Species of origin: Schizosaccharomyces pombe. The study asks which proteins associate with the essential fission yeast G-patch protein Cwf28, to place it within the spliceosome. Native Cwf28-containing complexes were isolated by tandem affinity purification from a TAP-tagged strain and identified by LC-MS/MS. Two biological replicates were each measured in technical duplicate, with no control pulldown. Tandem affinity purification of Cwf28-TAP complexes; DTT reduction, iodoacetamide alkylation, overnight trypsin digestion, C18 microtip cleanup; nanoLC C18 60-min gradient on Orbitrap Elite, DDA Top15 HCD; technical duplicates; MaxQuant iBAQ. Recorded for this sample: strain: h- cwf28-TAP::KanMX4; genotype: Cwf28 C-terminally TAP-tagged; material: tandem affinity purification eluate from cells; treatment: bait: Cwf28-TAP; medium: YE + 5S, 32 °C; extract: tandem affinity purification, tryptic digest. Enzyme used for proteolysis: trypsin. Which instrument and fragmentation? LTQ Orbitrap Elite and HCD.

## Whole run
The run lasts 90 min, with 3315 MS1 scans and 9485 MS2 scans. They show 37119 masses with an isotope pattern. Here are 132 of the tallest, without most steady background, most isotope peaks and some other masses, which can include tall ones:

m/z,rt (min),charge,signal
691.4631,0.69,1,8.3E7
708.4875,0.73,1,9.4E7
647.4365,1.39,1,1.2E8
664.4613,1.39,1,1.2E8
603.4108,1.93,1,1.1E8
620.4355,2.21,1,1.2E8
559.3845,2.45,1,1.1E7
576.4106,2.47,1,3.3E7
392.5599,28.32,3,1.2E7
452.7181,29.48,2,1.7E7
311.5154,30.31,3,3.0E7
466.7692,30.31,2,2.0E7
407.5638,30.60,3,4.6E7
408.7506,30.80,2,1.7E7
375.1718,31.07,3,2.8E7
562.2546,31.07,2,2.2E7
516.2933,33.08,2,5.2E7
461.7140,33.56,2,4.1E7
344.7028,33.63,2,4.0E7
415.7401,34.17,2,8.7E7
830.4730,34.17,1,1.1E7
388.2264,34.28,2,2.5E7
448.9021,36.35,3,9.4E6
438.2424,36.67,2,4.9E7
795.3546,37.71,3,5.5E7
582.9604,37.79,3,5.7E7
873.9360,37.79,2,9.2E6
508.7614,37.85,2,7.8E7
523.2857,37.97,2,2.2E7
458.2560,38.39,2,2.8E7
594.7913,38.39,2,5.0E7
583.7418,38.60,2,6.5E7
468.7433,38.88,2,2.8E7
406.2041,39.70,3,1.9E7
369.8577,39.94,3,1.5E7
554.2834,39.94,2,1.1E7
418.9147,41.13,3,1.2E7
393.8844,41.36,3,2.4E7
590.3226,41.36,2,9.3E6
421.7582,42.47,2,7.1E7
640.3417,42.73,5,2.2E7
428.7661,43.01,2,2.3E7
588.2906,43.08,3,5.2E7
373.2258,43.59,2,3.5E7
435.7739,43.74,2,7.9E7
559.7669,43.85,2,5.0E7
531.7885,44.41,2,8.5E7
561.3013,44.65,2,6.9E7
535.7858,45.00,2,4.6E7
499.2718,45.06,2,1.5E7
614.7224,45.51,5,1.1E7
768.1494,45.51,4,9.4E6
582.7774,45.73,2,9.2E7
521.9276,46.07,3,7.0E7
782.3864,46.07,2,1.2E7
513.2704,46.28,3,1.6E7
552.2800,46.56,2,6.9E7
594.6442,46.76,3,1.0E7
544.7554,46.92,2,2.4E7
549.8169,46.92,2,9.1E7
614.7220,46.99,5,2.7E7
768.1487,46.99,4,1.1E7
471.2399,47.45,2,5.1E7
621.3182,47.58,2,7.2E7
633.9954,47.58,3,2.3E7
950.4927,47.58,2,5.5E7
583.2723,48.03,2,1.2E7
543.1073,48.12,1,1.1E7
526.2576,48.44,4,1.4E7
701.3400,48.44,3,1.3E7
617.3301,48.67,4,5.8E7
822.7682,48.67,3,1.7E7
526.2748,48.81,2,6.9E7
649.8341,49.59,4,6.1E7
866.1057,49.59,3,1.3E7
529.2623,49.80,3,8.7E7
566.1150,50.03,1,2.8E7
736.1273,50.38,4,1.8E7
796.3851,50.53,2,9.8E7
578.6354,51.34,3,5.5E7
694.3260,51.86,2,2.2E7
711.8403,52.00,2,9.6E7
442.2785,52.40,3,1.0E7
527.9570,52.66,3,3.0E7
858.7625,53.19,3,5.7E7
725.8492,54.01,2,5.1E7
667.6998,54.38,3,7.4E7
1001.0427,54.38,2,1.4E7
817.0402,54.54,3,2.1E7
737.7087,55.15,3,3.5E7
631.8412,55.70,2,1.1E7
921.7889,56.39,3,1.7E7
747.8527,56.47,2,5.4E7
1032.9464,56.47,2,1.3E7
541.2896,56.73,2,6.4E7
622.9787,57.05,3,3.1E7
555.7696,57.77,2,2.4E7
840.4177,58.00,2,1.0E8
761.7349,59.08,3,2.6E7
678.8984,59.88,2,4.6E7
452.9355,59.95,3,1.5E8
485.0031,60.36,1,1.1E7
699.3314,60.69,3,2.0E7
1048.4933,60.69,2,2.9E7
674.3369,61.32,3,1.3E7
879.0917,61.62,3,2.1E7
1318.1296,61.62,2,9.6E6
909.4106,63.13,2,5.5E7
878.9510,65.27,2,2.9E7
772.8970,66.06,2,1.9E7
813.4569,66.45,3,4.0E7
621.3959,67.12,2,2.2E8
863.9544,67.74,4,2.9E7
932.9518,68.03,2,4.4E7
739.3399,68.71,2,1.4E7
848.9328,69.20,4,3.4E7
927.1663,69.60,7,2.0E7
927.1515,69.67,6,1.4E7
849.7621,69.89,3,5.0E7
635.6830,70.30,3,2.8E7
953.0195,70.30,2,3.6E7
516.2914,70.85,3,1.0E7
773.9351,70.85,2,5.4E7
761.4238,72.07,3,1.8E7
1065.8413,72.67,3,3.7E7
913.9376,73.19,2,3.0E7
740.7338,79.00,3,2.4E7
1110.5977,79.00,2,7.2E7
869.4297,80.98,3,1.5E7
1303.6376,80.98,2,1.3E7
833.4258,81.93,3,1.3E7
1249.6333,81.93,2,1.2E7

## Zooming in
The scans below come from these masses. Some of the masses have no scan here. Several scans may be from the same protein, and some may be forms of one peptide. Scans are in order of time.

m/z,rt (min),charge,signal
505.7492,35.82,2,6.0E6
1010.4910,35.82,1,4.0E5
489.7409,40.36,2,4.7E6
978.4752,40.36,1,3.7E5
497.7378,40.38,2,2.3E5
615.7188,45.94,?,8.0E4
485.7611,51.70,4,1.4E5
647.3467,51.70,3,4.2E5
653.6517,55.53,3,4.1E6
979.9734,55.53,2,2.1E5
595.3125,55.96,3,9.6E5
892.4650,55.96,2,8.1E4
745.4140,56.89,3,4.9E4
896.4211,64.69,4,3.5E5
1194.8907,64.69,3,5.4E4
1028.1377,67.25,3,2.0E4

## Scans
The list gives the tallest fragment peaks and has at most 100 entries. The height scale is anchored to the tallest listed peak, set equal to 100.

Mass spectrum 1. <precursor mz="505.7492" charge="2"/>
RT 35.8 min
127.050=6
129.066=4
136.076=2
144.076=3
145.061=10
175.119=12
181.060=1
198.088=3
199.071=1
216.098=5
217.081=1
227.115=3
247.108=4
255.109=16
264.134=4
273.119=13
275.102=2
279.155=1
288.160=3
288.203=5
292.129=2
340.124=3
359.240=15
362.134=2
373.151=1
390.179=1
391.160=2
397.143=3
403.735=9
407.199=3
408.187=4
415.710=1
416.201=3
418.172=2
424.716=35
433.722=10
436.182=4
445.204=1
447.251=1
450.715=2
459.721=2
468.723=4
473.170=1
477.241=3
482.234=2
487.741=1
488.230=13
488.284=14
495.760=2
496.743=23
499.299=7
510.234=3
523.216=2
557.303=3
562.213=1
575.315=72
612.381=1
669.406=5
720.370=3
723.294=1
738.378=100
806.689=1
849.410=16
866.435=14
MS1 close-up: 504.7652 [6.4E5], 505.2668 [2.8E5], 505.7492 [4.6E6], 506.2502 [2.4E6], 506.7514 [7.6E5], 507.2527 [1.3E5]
Sequence: GSQYSEAIR [almost certain]
Protein: Elongator complex protein 1 (elp1, O59704)
Peaks accounted for:
b2-18	127.050
Imm-Y	136.076
b2	145.061
y1	175.119
SQ-18 internal	198.088
SE-18 internal	199.071
SQ internal	216.098
SE internal	217.081
b3-18	255.109
QY-28 internal	264.134
b3	273.119
y5-18(2+)	279.155
y5(2+)	288.160
y2	288.203
QY internal	292.129
y3	359.240
a4	408.187
b4-18	418.172
y7-18(2+)	424.716
y7(2+)	433.722
b4	436.182
y8-17(2+)	468.723
y8(2+)	477.241
y4	488.284
prec-18(2+)	496.743
b5	523.216
y5-18	557.303
y5	575.315
y6-18	720.370
b7	723.294
y6	738.378
y7-17	849.410
y7	866.435

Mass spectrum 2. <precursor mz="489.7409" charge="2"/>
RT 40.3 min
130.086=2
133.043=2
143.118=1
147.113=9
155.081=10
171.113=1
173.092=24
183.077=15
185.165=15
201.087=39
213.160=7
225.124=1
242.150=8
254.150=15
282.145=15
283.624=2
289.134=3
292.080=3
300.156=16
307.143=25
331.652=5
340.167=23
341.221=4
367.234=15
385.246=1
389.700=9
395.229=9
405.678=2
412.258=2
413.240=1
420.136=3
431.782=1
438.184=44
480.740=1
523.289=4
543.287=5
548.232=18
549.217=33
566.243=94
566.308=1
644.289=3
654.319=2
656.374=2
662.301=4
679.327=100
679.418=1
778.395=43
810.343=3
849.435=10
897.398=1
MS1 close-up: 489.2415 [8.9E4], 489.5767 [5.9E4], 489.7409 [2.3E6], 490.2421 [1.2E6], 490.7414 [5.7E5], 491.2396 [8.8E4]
Sequence: EAVIQMC[Carbamidomethyl]K [almost certain]
Protein: Elongator complex protein 1 (elp1, O59704)
Peaks accounted for:
y1-17	130.086
Imm-C(cam)	133.043
AV-28 internal	143.118
y1	147.113
AV internal	171.113
a2	173.092
b2-18	183.077
VI-28 internal	185.165
b2	201.087
VI internal	213.160
IQ internal	242.150
b3-18	282.145
y4(2+)	283.624
y2-18	289.134
MC[Carbamidomethyl] internal	292.080
b3	300.156
y2	307.143
y5-17(2+)	331.652
y5(2+)	340.167
VIQ internal	341.221
a4	385.246
y6(2+)	389.700
b4-18	395.229
AVIQ internal	412.258
b4	413.240
QMC[Carbamidomethyl] internal	420.136
y3	438.184
prec-18(2+)	480.740
b5-18	523.289
y4-18	548.232
y4-17	549.217
y4	566.243
y5-17	662.301
y5	679.327
y6	778.395
y7	849.435

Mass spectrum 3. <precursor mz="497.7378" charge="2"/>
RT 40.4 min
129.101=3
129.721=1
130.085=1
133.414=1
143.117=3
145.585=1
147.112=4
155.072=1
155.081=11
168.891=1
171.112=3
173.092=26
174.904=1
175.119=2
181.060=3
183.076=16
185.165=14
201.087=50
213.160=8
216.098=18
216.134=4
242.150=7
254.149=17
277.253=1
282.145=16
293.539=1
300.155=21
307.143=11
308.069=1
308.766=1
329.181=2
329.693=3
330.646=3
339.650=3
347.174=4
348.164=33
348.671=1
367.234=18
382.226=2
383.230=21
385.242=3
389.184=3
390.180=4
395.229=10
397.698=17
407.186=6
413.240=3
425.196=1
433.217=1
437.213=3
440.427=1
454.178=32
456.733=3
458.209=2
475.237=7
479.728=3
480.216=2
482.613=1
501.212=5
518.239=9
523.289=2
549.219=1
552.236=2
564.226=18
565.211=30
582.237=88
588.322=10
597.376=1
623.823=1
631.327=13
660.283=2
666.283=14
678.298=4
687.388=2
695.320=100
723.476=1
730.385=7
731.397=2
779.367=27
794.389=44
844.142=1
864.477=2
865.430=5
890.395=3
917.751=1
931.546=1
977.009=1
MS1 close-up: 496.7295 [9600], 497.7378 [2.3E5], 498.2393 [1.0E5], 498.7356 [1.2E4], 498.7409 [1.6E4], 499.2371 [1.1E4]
Relative to scan 2, the neutral mass is about 15.99 Da heavier. The peaks in common include scan 2's b2, b3, b4, y1 and y2. Moved by the same mass, divided by the ion's charge: scan 2's y3 to 454.178, y4 to 582.237, y5 to 695.320, y5(2+) to 348.164, y6 to 794.389.
Sequence: EAVIQM[Oxidation]C[Carbamidomethyl]K [almost certain]
Protein: Elongator complex protein 1 (elp1, O59704)
Peaks accounted for:
y1-18	129.101
y1-17	130.085
AV-28 internal	143.117
y1	147.112
AV internal	171.112
a2	173.092
b2-18	183.076
VI-28 internal	185.165
b2	201.087
VI internal	213.160
IQ internal	242.150
b3-18	282.145
b3	300.155
y2	307.143
y5-17(2+)	339.650
y5(2+)	348.164
a4	385.242
y6-17(2+)	389.184
y3-64	390.180
b4-18	395.229
y6(2+)	397.698
b4	413.240
y7(2+)	433.217
y3	454.178
y4-64	518.239
b5-18	523.289
IQM[Oxidation]C[Carbamidomethyl] internal	549.219
y4-18	564.226
y4-17	565.211
y4	582.237
y5-64	631.327
y5-17	678.298
y5	695.320
y6	794.389
y7	865.430
Another precursor seems to contribute: SQLNDFDR (2+, m/z 497.73): y1 175.119, b2 216.098, b3 329.181, y3 437.213, y5 666.283, y6 779.367

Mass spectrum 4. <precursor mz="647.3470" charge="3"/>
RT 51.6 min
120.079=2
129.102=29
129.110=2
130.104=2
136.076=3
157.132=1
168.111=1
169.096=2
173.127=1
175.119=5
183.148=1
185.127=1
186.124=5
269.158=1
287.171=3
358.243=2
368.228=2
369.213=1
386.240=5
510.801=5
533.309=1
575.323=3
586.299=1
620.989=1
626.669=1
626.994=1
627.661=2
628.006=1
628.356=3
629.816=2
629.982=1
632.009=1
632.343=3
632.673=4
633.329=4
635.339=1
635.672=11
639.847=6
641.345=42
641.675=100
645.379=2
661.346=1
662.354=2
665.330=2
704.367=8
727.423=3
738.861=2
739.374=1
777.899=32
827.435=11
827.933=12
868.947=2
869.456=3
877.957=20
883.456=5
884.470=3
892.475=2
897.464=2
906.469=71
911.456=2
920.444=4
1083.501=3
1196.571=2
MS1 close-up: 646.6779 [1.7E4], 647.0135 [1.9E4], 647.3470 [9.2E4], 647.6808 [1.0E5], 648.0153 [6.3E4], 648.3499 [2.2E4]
Sequence: KGTVFEEEYLVNSLRR [almost certain]
Protein: Elongator complex protein 1 (elp1, O59704)
Peaks accounted for:
Imm-F	120.079
Imm-Y	136.076
b2-18	168.111
b2-17	169.096
y1	175.119
b2	186.124
b3-18	269.158
b3	287.171
a4	358.243
b4-18	368.228
b4-17	369.213
b4	386.240
y8(2+)	510.801
b5	533.309
y9(2+)	575.323
y5-17	628.356
y10(2+)	639.847
prec-18(3+)	641.345
prec-17(3+)	641.675
y5	645.379
b6	662.354
y11(2+)	704.367
y6-17	727.423
y12(2+)	777.899
y13(2+)	827.435
y13(2+) 13C	827.933
y14-18(2+)	868.947
y14-18(2+) 13C	869.456
y14(2+)	877.957
b15(2+)	883.456
y15-18(2+)	897.464
y15(2+)	906.469
b8	920.444
b9	1083.501

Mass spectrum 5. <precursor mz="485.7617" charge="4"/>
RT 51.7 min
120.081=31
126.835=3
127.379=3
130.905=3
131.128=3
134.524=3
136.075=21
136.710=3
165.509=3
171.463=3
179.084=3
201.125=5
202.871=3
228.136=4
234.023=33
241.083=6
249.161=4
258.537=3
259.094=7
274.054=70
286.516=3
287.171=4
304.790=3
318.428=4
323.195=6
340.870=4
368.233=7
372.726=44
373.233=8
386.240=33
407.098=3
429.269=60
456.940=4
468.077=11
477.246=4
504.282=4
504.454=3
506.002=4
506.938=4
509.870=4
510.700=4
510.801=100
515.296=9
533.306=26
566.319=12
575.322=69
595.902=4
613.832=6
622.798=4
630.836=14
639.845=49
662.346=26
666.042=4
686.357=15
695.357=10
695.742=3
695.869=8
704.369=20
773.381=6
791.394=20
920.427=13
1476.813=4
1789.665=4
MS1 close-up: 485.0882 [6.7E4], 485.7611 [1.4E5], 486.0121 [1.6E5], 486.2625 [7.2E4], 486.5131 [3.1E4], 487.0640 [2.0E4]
The same neutral mass as scan 4, in a different charge state and at about the same time. Shared peaks include that scan's b4, b5, b6, b8, y8(2+), y9(2+), y10(2+) and y11(2+).
Sequence: KGTVFEEEYLVNSLRR [almost certain]
Protein: Elongator complex protein 1 (elp1, O59704)
Peaks accounted for:
Imm-F	120.081
Imm-Y	136.075
TV internal	201.125
EE-18 internal	241.083
EE internal	259.094
y7(3+)	286.516
b3	287.171
y5(2+)	323.195
y8(3+)	340.870
b4-18	368.233
y6(2+)	372.726
b4	386.240
y7(2+)	429.269
y8(2+)	510.801
b5-18	515.296
b5	533.306
y9-18(2+)	566.319
y9(2+)	575.322
y10-18(2+)	630.836
y10(2+)	639.845
b6	662.346
y11-18(2+)	695.357
y11(2+)	704.369
b7-18	773.381
b7	791.394
b8	920.427

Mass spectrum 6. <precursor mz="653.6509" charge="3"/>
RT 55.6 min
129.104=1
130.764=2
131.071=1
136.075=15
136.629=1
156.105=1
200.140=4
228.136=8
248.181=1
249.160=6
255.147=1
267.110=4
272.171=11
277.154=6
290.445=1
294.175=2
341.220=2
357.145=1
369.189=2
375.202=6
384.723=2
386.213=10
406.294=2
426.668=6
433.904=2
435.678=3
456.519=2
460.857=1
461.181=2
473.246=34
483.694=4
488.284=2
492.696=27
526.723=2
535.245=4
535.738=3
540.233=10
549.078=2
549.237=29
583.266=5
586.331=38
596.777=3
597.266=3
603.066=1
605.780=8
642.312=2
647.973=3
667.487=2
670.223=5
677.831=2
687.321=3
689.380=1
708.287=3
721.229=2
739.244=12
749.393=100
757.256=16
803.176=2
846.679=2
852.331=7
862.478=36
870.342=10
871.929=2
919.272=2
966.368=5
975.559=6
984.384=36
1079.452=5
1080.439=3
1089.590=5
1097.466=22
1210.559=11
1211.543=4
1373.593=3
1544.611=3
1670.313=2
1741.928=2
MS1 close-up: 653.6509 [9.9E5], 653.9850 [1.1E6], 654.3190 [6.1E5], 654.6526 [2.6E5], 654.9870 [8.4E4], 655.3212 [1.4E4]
Sequence: EHC[Carbamidomethyl]DAGSINLLYLSNPR [almost certain]
Protein: Elongator complex protein 1 (elp1, O59704)
Peaks accounted for:
Imm-Y	136.075
IN-28 internal	200.140
IN internal	228.136
LY-28 internal	249.160
y2-17	255.147
b2	267.110
y2	272.171
LY internal	277.154
INL internal	341.220
y3-17	369.189
y6(2+)	375.202
y3	386.213
b8-18(2+)	426.668
b8(2+)	435.678
y4	473.246
b9-18(2+)	483.694
y8(2+)	488.284
b9(2+)	492.696
b10-18(2+)	540.233
b10(2+)	549.237
y5	586.331
b11-18(2+)	596.777
b11-17(2+)	597.266
b11(2+)	605.780
prec-17(3+)	647.973
b6	670.223
b7-18	739.244
y6	749.393
b7	757.256
b8-18	852.331
y7	862.478
b8	870.342
b9-18	966.368
y8	975.559
b9	984.384
b10-18	1079.452
b10-17	1080.439
b10	1097.466
b11	1210.559

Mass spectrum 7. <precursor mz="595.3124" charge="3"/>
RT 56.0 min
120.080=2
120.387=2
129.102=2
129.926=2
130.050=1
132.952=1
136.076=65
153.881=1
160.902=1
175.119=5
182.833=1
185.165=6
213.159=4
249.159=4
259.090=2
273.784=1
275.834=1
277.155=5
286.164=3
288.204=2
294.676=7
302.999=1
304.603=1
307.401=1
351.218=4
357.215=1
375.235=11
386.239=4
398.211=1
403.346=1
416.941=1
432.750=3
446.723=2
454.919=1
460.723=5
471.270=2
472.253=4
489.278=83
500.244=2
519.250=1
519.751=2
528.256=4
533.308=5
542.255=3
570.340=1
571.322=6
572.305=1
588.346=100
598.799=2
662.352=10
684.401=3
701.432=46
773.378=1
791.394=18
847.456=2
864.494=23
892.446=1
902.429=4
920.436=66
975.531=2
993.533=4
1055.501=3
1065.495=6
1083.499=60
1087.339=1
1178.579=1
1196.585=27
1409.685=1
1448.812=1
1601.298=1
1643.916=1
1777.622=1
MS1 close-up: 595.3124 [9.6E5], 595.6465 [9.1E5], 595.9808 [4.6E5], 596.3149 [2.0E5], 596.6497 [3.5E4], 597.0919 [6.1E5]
Relative to scan 5, the neutral mass is about 156.10 Da lighter. The peaks in common include scan 5's b4, b5, b6, b7 and b8. Shifted by that mass, divided by the ion's charge: scan 5's y6(2+) to 294.676 (y5(2+) here), y7(2+) to 351.218 (y6(2+) here), y8(2+) to 432.750 (y7(2+) here).
Sequence: KGTVFEEEYLVNSLR [almost certain]
Protein: Elongator complex protein 1 (elp1, O59704)
Peaks accounted for:
Imm-F	120.080
Imm-Y	136.076
y1	175.119
LV-28 internal	185.165
LV internal	213.159
YL-28 internal	249.159
EE internal	259.090
YL internal	277.155
y5-17(2+)	286.164
y2	288.204
y5(2+)	294.676
y6(2+)	351.218
y3	375.235
b4	386.239
y7(2+)	432.750
b8(2+)	460.723
y4-18	471.270
y4-17	472.253
y4	489.278
b5	533.308
b9(2+)	542.255
y5-18	570.340
y5-17	571.322
y5	588.346
b10(2+)	598.799
b6	662.352
y6-17	684.401
y6	701.432
b7-18	773.378
b7	791.394
y7	864.494
a8	892.446
b8-18	902.429
b8	920.436
y8-18	975.531
y8	993.533
a9	1055.501
b9-18	1065.495
b9	1083.499
b10-18	1178.579
b10	1196.585
b12	1409.685

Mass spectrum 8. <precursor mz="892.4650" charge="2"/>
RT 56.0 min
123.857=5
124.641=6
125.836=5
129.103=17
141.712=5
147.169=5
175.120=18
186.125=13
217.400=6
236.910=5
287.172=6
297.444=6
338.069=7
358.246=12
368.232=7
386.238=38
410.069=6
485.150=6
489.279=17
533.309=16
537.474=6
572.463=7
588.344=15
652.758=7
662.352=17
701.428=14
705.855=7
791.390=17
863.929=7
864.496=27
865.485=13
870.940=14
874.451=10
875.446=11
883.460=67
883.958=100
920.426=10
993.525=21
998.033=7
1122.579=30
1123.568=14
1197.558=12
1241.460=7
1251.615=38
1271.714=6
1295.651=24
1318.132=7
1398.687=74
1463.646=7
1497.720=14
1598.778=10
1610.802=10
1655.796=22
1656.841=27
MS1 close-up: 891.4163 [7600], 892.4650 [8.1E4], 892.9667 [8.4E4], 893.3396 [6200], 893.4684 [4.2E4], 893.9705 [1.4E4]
Same neutral mass as scan 7, at another charge and at about the same time. Recurring here: that scan's b7, b8, y1, y4, y5, y6, y7 and y8.
Sequence: KGTVFEEEYLVNSLR [almost certain]
Protein: Elongator complex protein 1 (elp1, O59704)
Peaks accounted for:
y1	175.120
b2	186.125
b3	287.172
a4	358.246
b4-18	368.232
b4	386.238
y4	489.279
b5	533.309
y5	588.344
b6	662.352
y6	701.428
b7	791.390
y7	864.496
prec-18(2+)	883.460
prec-17(2+)	883.958
b8	920.426
y8	993.525
y9	1122.579
y10	1251.615
b11	1295.651
y11	1398.687
y13	1598.778
y14	1655.796

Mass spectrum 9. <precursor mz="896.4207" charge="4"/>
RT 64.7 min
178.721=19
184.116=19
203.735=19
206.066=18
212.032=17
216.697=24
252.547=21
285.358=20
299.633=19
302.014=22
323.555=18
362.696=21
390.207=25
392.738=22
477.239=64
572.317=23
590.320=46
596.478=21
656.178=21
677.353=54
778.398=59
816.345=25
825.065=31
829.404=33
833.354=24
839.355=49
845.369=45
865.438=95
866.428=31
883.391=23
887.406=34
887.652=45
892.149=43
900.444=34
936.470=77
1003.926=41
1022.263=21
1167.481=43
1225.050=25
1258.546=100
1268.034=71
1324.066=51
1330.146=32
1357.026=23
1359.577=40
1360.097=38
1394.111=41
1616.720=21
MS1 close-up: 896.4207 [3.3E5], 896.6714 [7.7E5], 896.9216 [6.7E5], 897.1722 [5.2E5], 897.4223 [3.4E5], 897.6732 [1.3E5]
Sequence: KKEDPISWMEGTMEDQTPDDISLASTSLSTNR [highly likely]
Protein: Elongator complex protein 1 (elp1, O59704)
Peaks accounted for:
y3	390.207
y4	477.239
y5-18	572.317
y5	590.320
y6	677.353
y7	778.398
b21(3+)	816.345
b22(3+)	845.369
y8	865.438
prec-17(4+)	892.149
y9	936.470
b17(2+)	1003.926
b20(2+)	1167.481
b22-18(2+)	1258.546
b25-18(2+)	1394.111

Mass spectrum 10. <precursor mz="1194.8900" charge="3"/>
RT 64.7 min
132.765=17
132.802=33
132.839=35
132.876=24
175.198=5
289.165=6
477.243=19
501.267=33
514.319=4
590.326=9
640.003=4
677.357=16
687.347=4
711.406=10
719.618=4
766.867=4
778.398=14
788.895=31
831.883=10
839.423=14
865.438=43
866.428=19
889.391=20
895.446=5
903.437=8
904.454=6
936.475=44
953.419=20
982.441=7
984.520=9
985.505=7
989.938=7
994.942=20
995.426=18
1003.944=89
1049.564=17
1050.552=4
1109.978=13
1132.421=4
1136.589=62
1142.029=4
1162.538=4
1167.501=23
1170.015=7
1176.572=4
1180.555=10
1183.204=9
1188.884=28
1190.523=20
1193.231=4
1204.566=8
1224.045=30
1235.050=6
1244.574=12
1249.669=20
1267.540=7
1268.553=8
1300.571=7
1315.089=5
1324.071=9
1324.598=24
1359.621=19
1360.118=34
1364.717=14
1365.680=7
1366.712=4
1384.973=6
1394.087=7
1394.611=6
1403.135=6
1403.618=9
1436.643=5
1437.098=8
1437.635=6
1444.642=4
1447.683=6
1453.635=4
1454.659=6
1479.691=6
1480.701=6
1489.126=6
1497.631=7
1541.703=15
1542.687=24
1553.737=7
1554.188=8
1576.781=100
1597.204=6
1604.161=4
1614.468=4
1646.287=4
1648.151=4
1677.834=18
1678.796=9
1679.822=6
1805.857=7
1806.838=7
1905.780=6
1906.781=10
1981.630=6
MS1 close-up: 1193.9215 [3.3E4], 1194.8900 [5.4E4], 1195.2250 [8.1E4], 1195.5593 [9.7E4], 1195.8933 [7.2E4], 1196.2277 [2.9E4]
Same neutral mass as scan 9, at another charge and at about the same time. Recurring here: scan 9's b17(2+), b20(2+), y4, y5, y6, y7, y8 and y9.
Sequence: KKEDPISWMEGTMEDQTPDDISLASTSLSTNR [almost certain]
Protein: Elongator complex protein 1 (elp1, O59704)
Peaks accounted for:
y2	289.165
y4	477.243
b4	501.267
y5	590.326
y6	677.357
b6	711.406
y7	778.398
y15(2+)	788.895
b14(2+)	831.883
y16(2+)	839.423
y8	865.438
b15(2+)	889.391
y17(2+)	903.437
y9	936.475
b16(2+)	953.419
b8	984.520
b17-18(2+)	994.942
b17-17(2+)	995.426
b17(2+)	1003.944
y10	1049.564
b19(2+)	1109.978
y11	1136.589
b20(2+)	1167.501
y22(2+)	1170.015
prec-18(3+)	1188.884
b21(2+)	1224.045
b10	1244.574
y12	1249.669
b22(2+)	1267.540
b23-18(2+)	1315.089
b24(2+)	1359.621
b24(2+) 13C	1360.118
y13	1364.717
b25-17(2+)	1394.611
b25(2+)	1403.135
y26(2+)	1436.643
b26-18(2+)	1444.642
b26(2+)	1453.635
y28(2+)	1541.703
b28(2+)	1553.737
y15	1576.781
b29(2+)	1597.204
y16	1677.834
y17	1805.857

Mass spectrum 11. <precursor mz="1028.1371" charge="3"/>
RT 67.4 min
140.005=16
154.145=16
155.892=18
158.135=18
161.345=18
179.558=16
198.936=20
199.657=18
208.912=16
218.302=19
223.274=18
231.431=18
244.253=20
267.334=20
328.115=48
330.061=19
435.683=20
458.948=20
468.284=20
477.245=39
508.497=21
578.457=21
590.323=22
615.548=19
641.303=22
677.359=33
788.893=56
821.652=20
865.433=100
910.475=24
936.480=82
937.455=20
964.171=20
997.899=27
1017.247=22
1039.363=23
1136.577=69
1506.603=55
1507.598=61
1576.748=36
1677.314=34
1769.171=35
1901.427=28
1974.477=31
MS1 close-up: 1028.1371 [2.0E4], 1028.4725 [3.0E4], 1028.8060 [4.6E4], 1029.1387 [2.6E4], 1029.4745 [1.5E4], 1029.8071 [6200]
Relative to scan 10, the neutral mass is about 500.26 Da lighter. Shared peaks include that scan's y4, y5, y6, y8, y9, y11 and y15(2+).
Sequence: PISWMEGTMEDQTPDDISLASTSLSTNR [highly likely]
Protein: Elongator complex protein 1 (elp1, O59704)
Peaks accounted for:
PDD internal	328.115
y4	477.245
y5	590.323
y6	677.359
y15(2+)	788.893
y8	865.433
y9	936.480
y11	1136.577
b13	1506.603
b13 13C	1507.598

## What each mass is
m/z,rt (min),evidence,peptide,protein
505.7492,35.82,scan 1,GSQYSEAIR,elp1
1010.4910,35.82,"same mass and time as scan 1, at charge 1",GSQYSEAIR,elp1
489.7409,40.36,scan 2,EAVIQMC[Carbamidomethyl]K,elp1
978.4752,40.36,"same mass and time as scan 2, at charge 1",EAVIQMC[Carbamidomethyl]K,elp1
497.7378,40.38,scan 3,EAVIQM[Oxidation]C[Carbamidomethyl]K,elp1
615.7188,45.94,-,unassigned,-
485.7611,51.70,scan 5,KGTVFEEEYLVNSLRR,elp1
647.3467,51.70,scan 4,KGTVFEEEYLVNSLRR,elp1
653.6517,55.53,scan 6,EHC[Carbamidomethyl]DAGSINLLYLSNPR,elp1
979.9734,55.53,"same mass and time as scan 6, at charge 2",EHC[Carbamidomethyl]DAGSINLLYLSNPR,elp1
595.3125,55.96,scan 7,KGTVFEEEYLVNSLR,elp1
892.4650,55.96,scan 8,KGTVFEEEYLVNSLR,elp1
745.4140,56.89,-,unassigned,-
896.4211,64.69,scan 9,KKEDPISWMEGTMEDQTPDDISLASTSLSTNR,elp1
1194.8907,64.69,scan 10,KKEDPISWMEGTMEDQTPDDISLASTSLSTNR,elp1
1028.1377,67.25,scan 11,PISWMEGTMEDQTPDDISLASTSLSTNR,elp1

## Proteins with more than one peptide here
- Scans 1, 2, 3, 4, 5, 6, 7, 8, 9, 10 and 11: 7 peptides of Elongator complex protein 1 (elp1, O59704). These scans cover residues 1005-1038, 1089-1120 and 1155-1170 of its 1253 residues.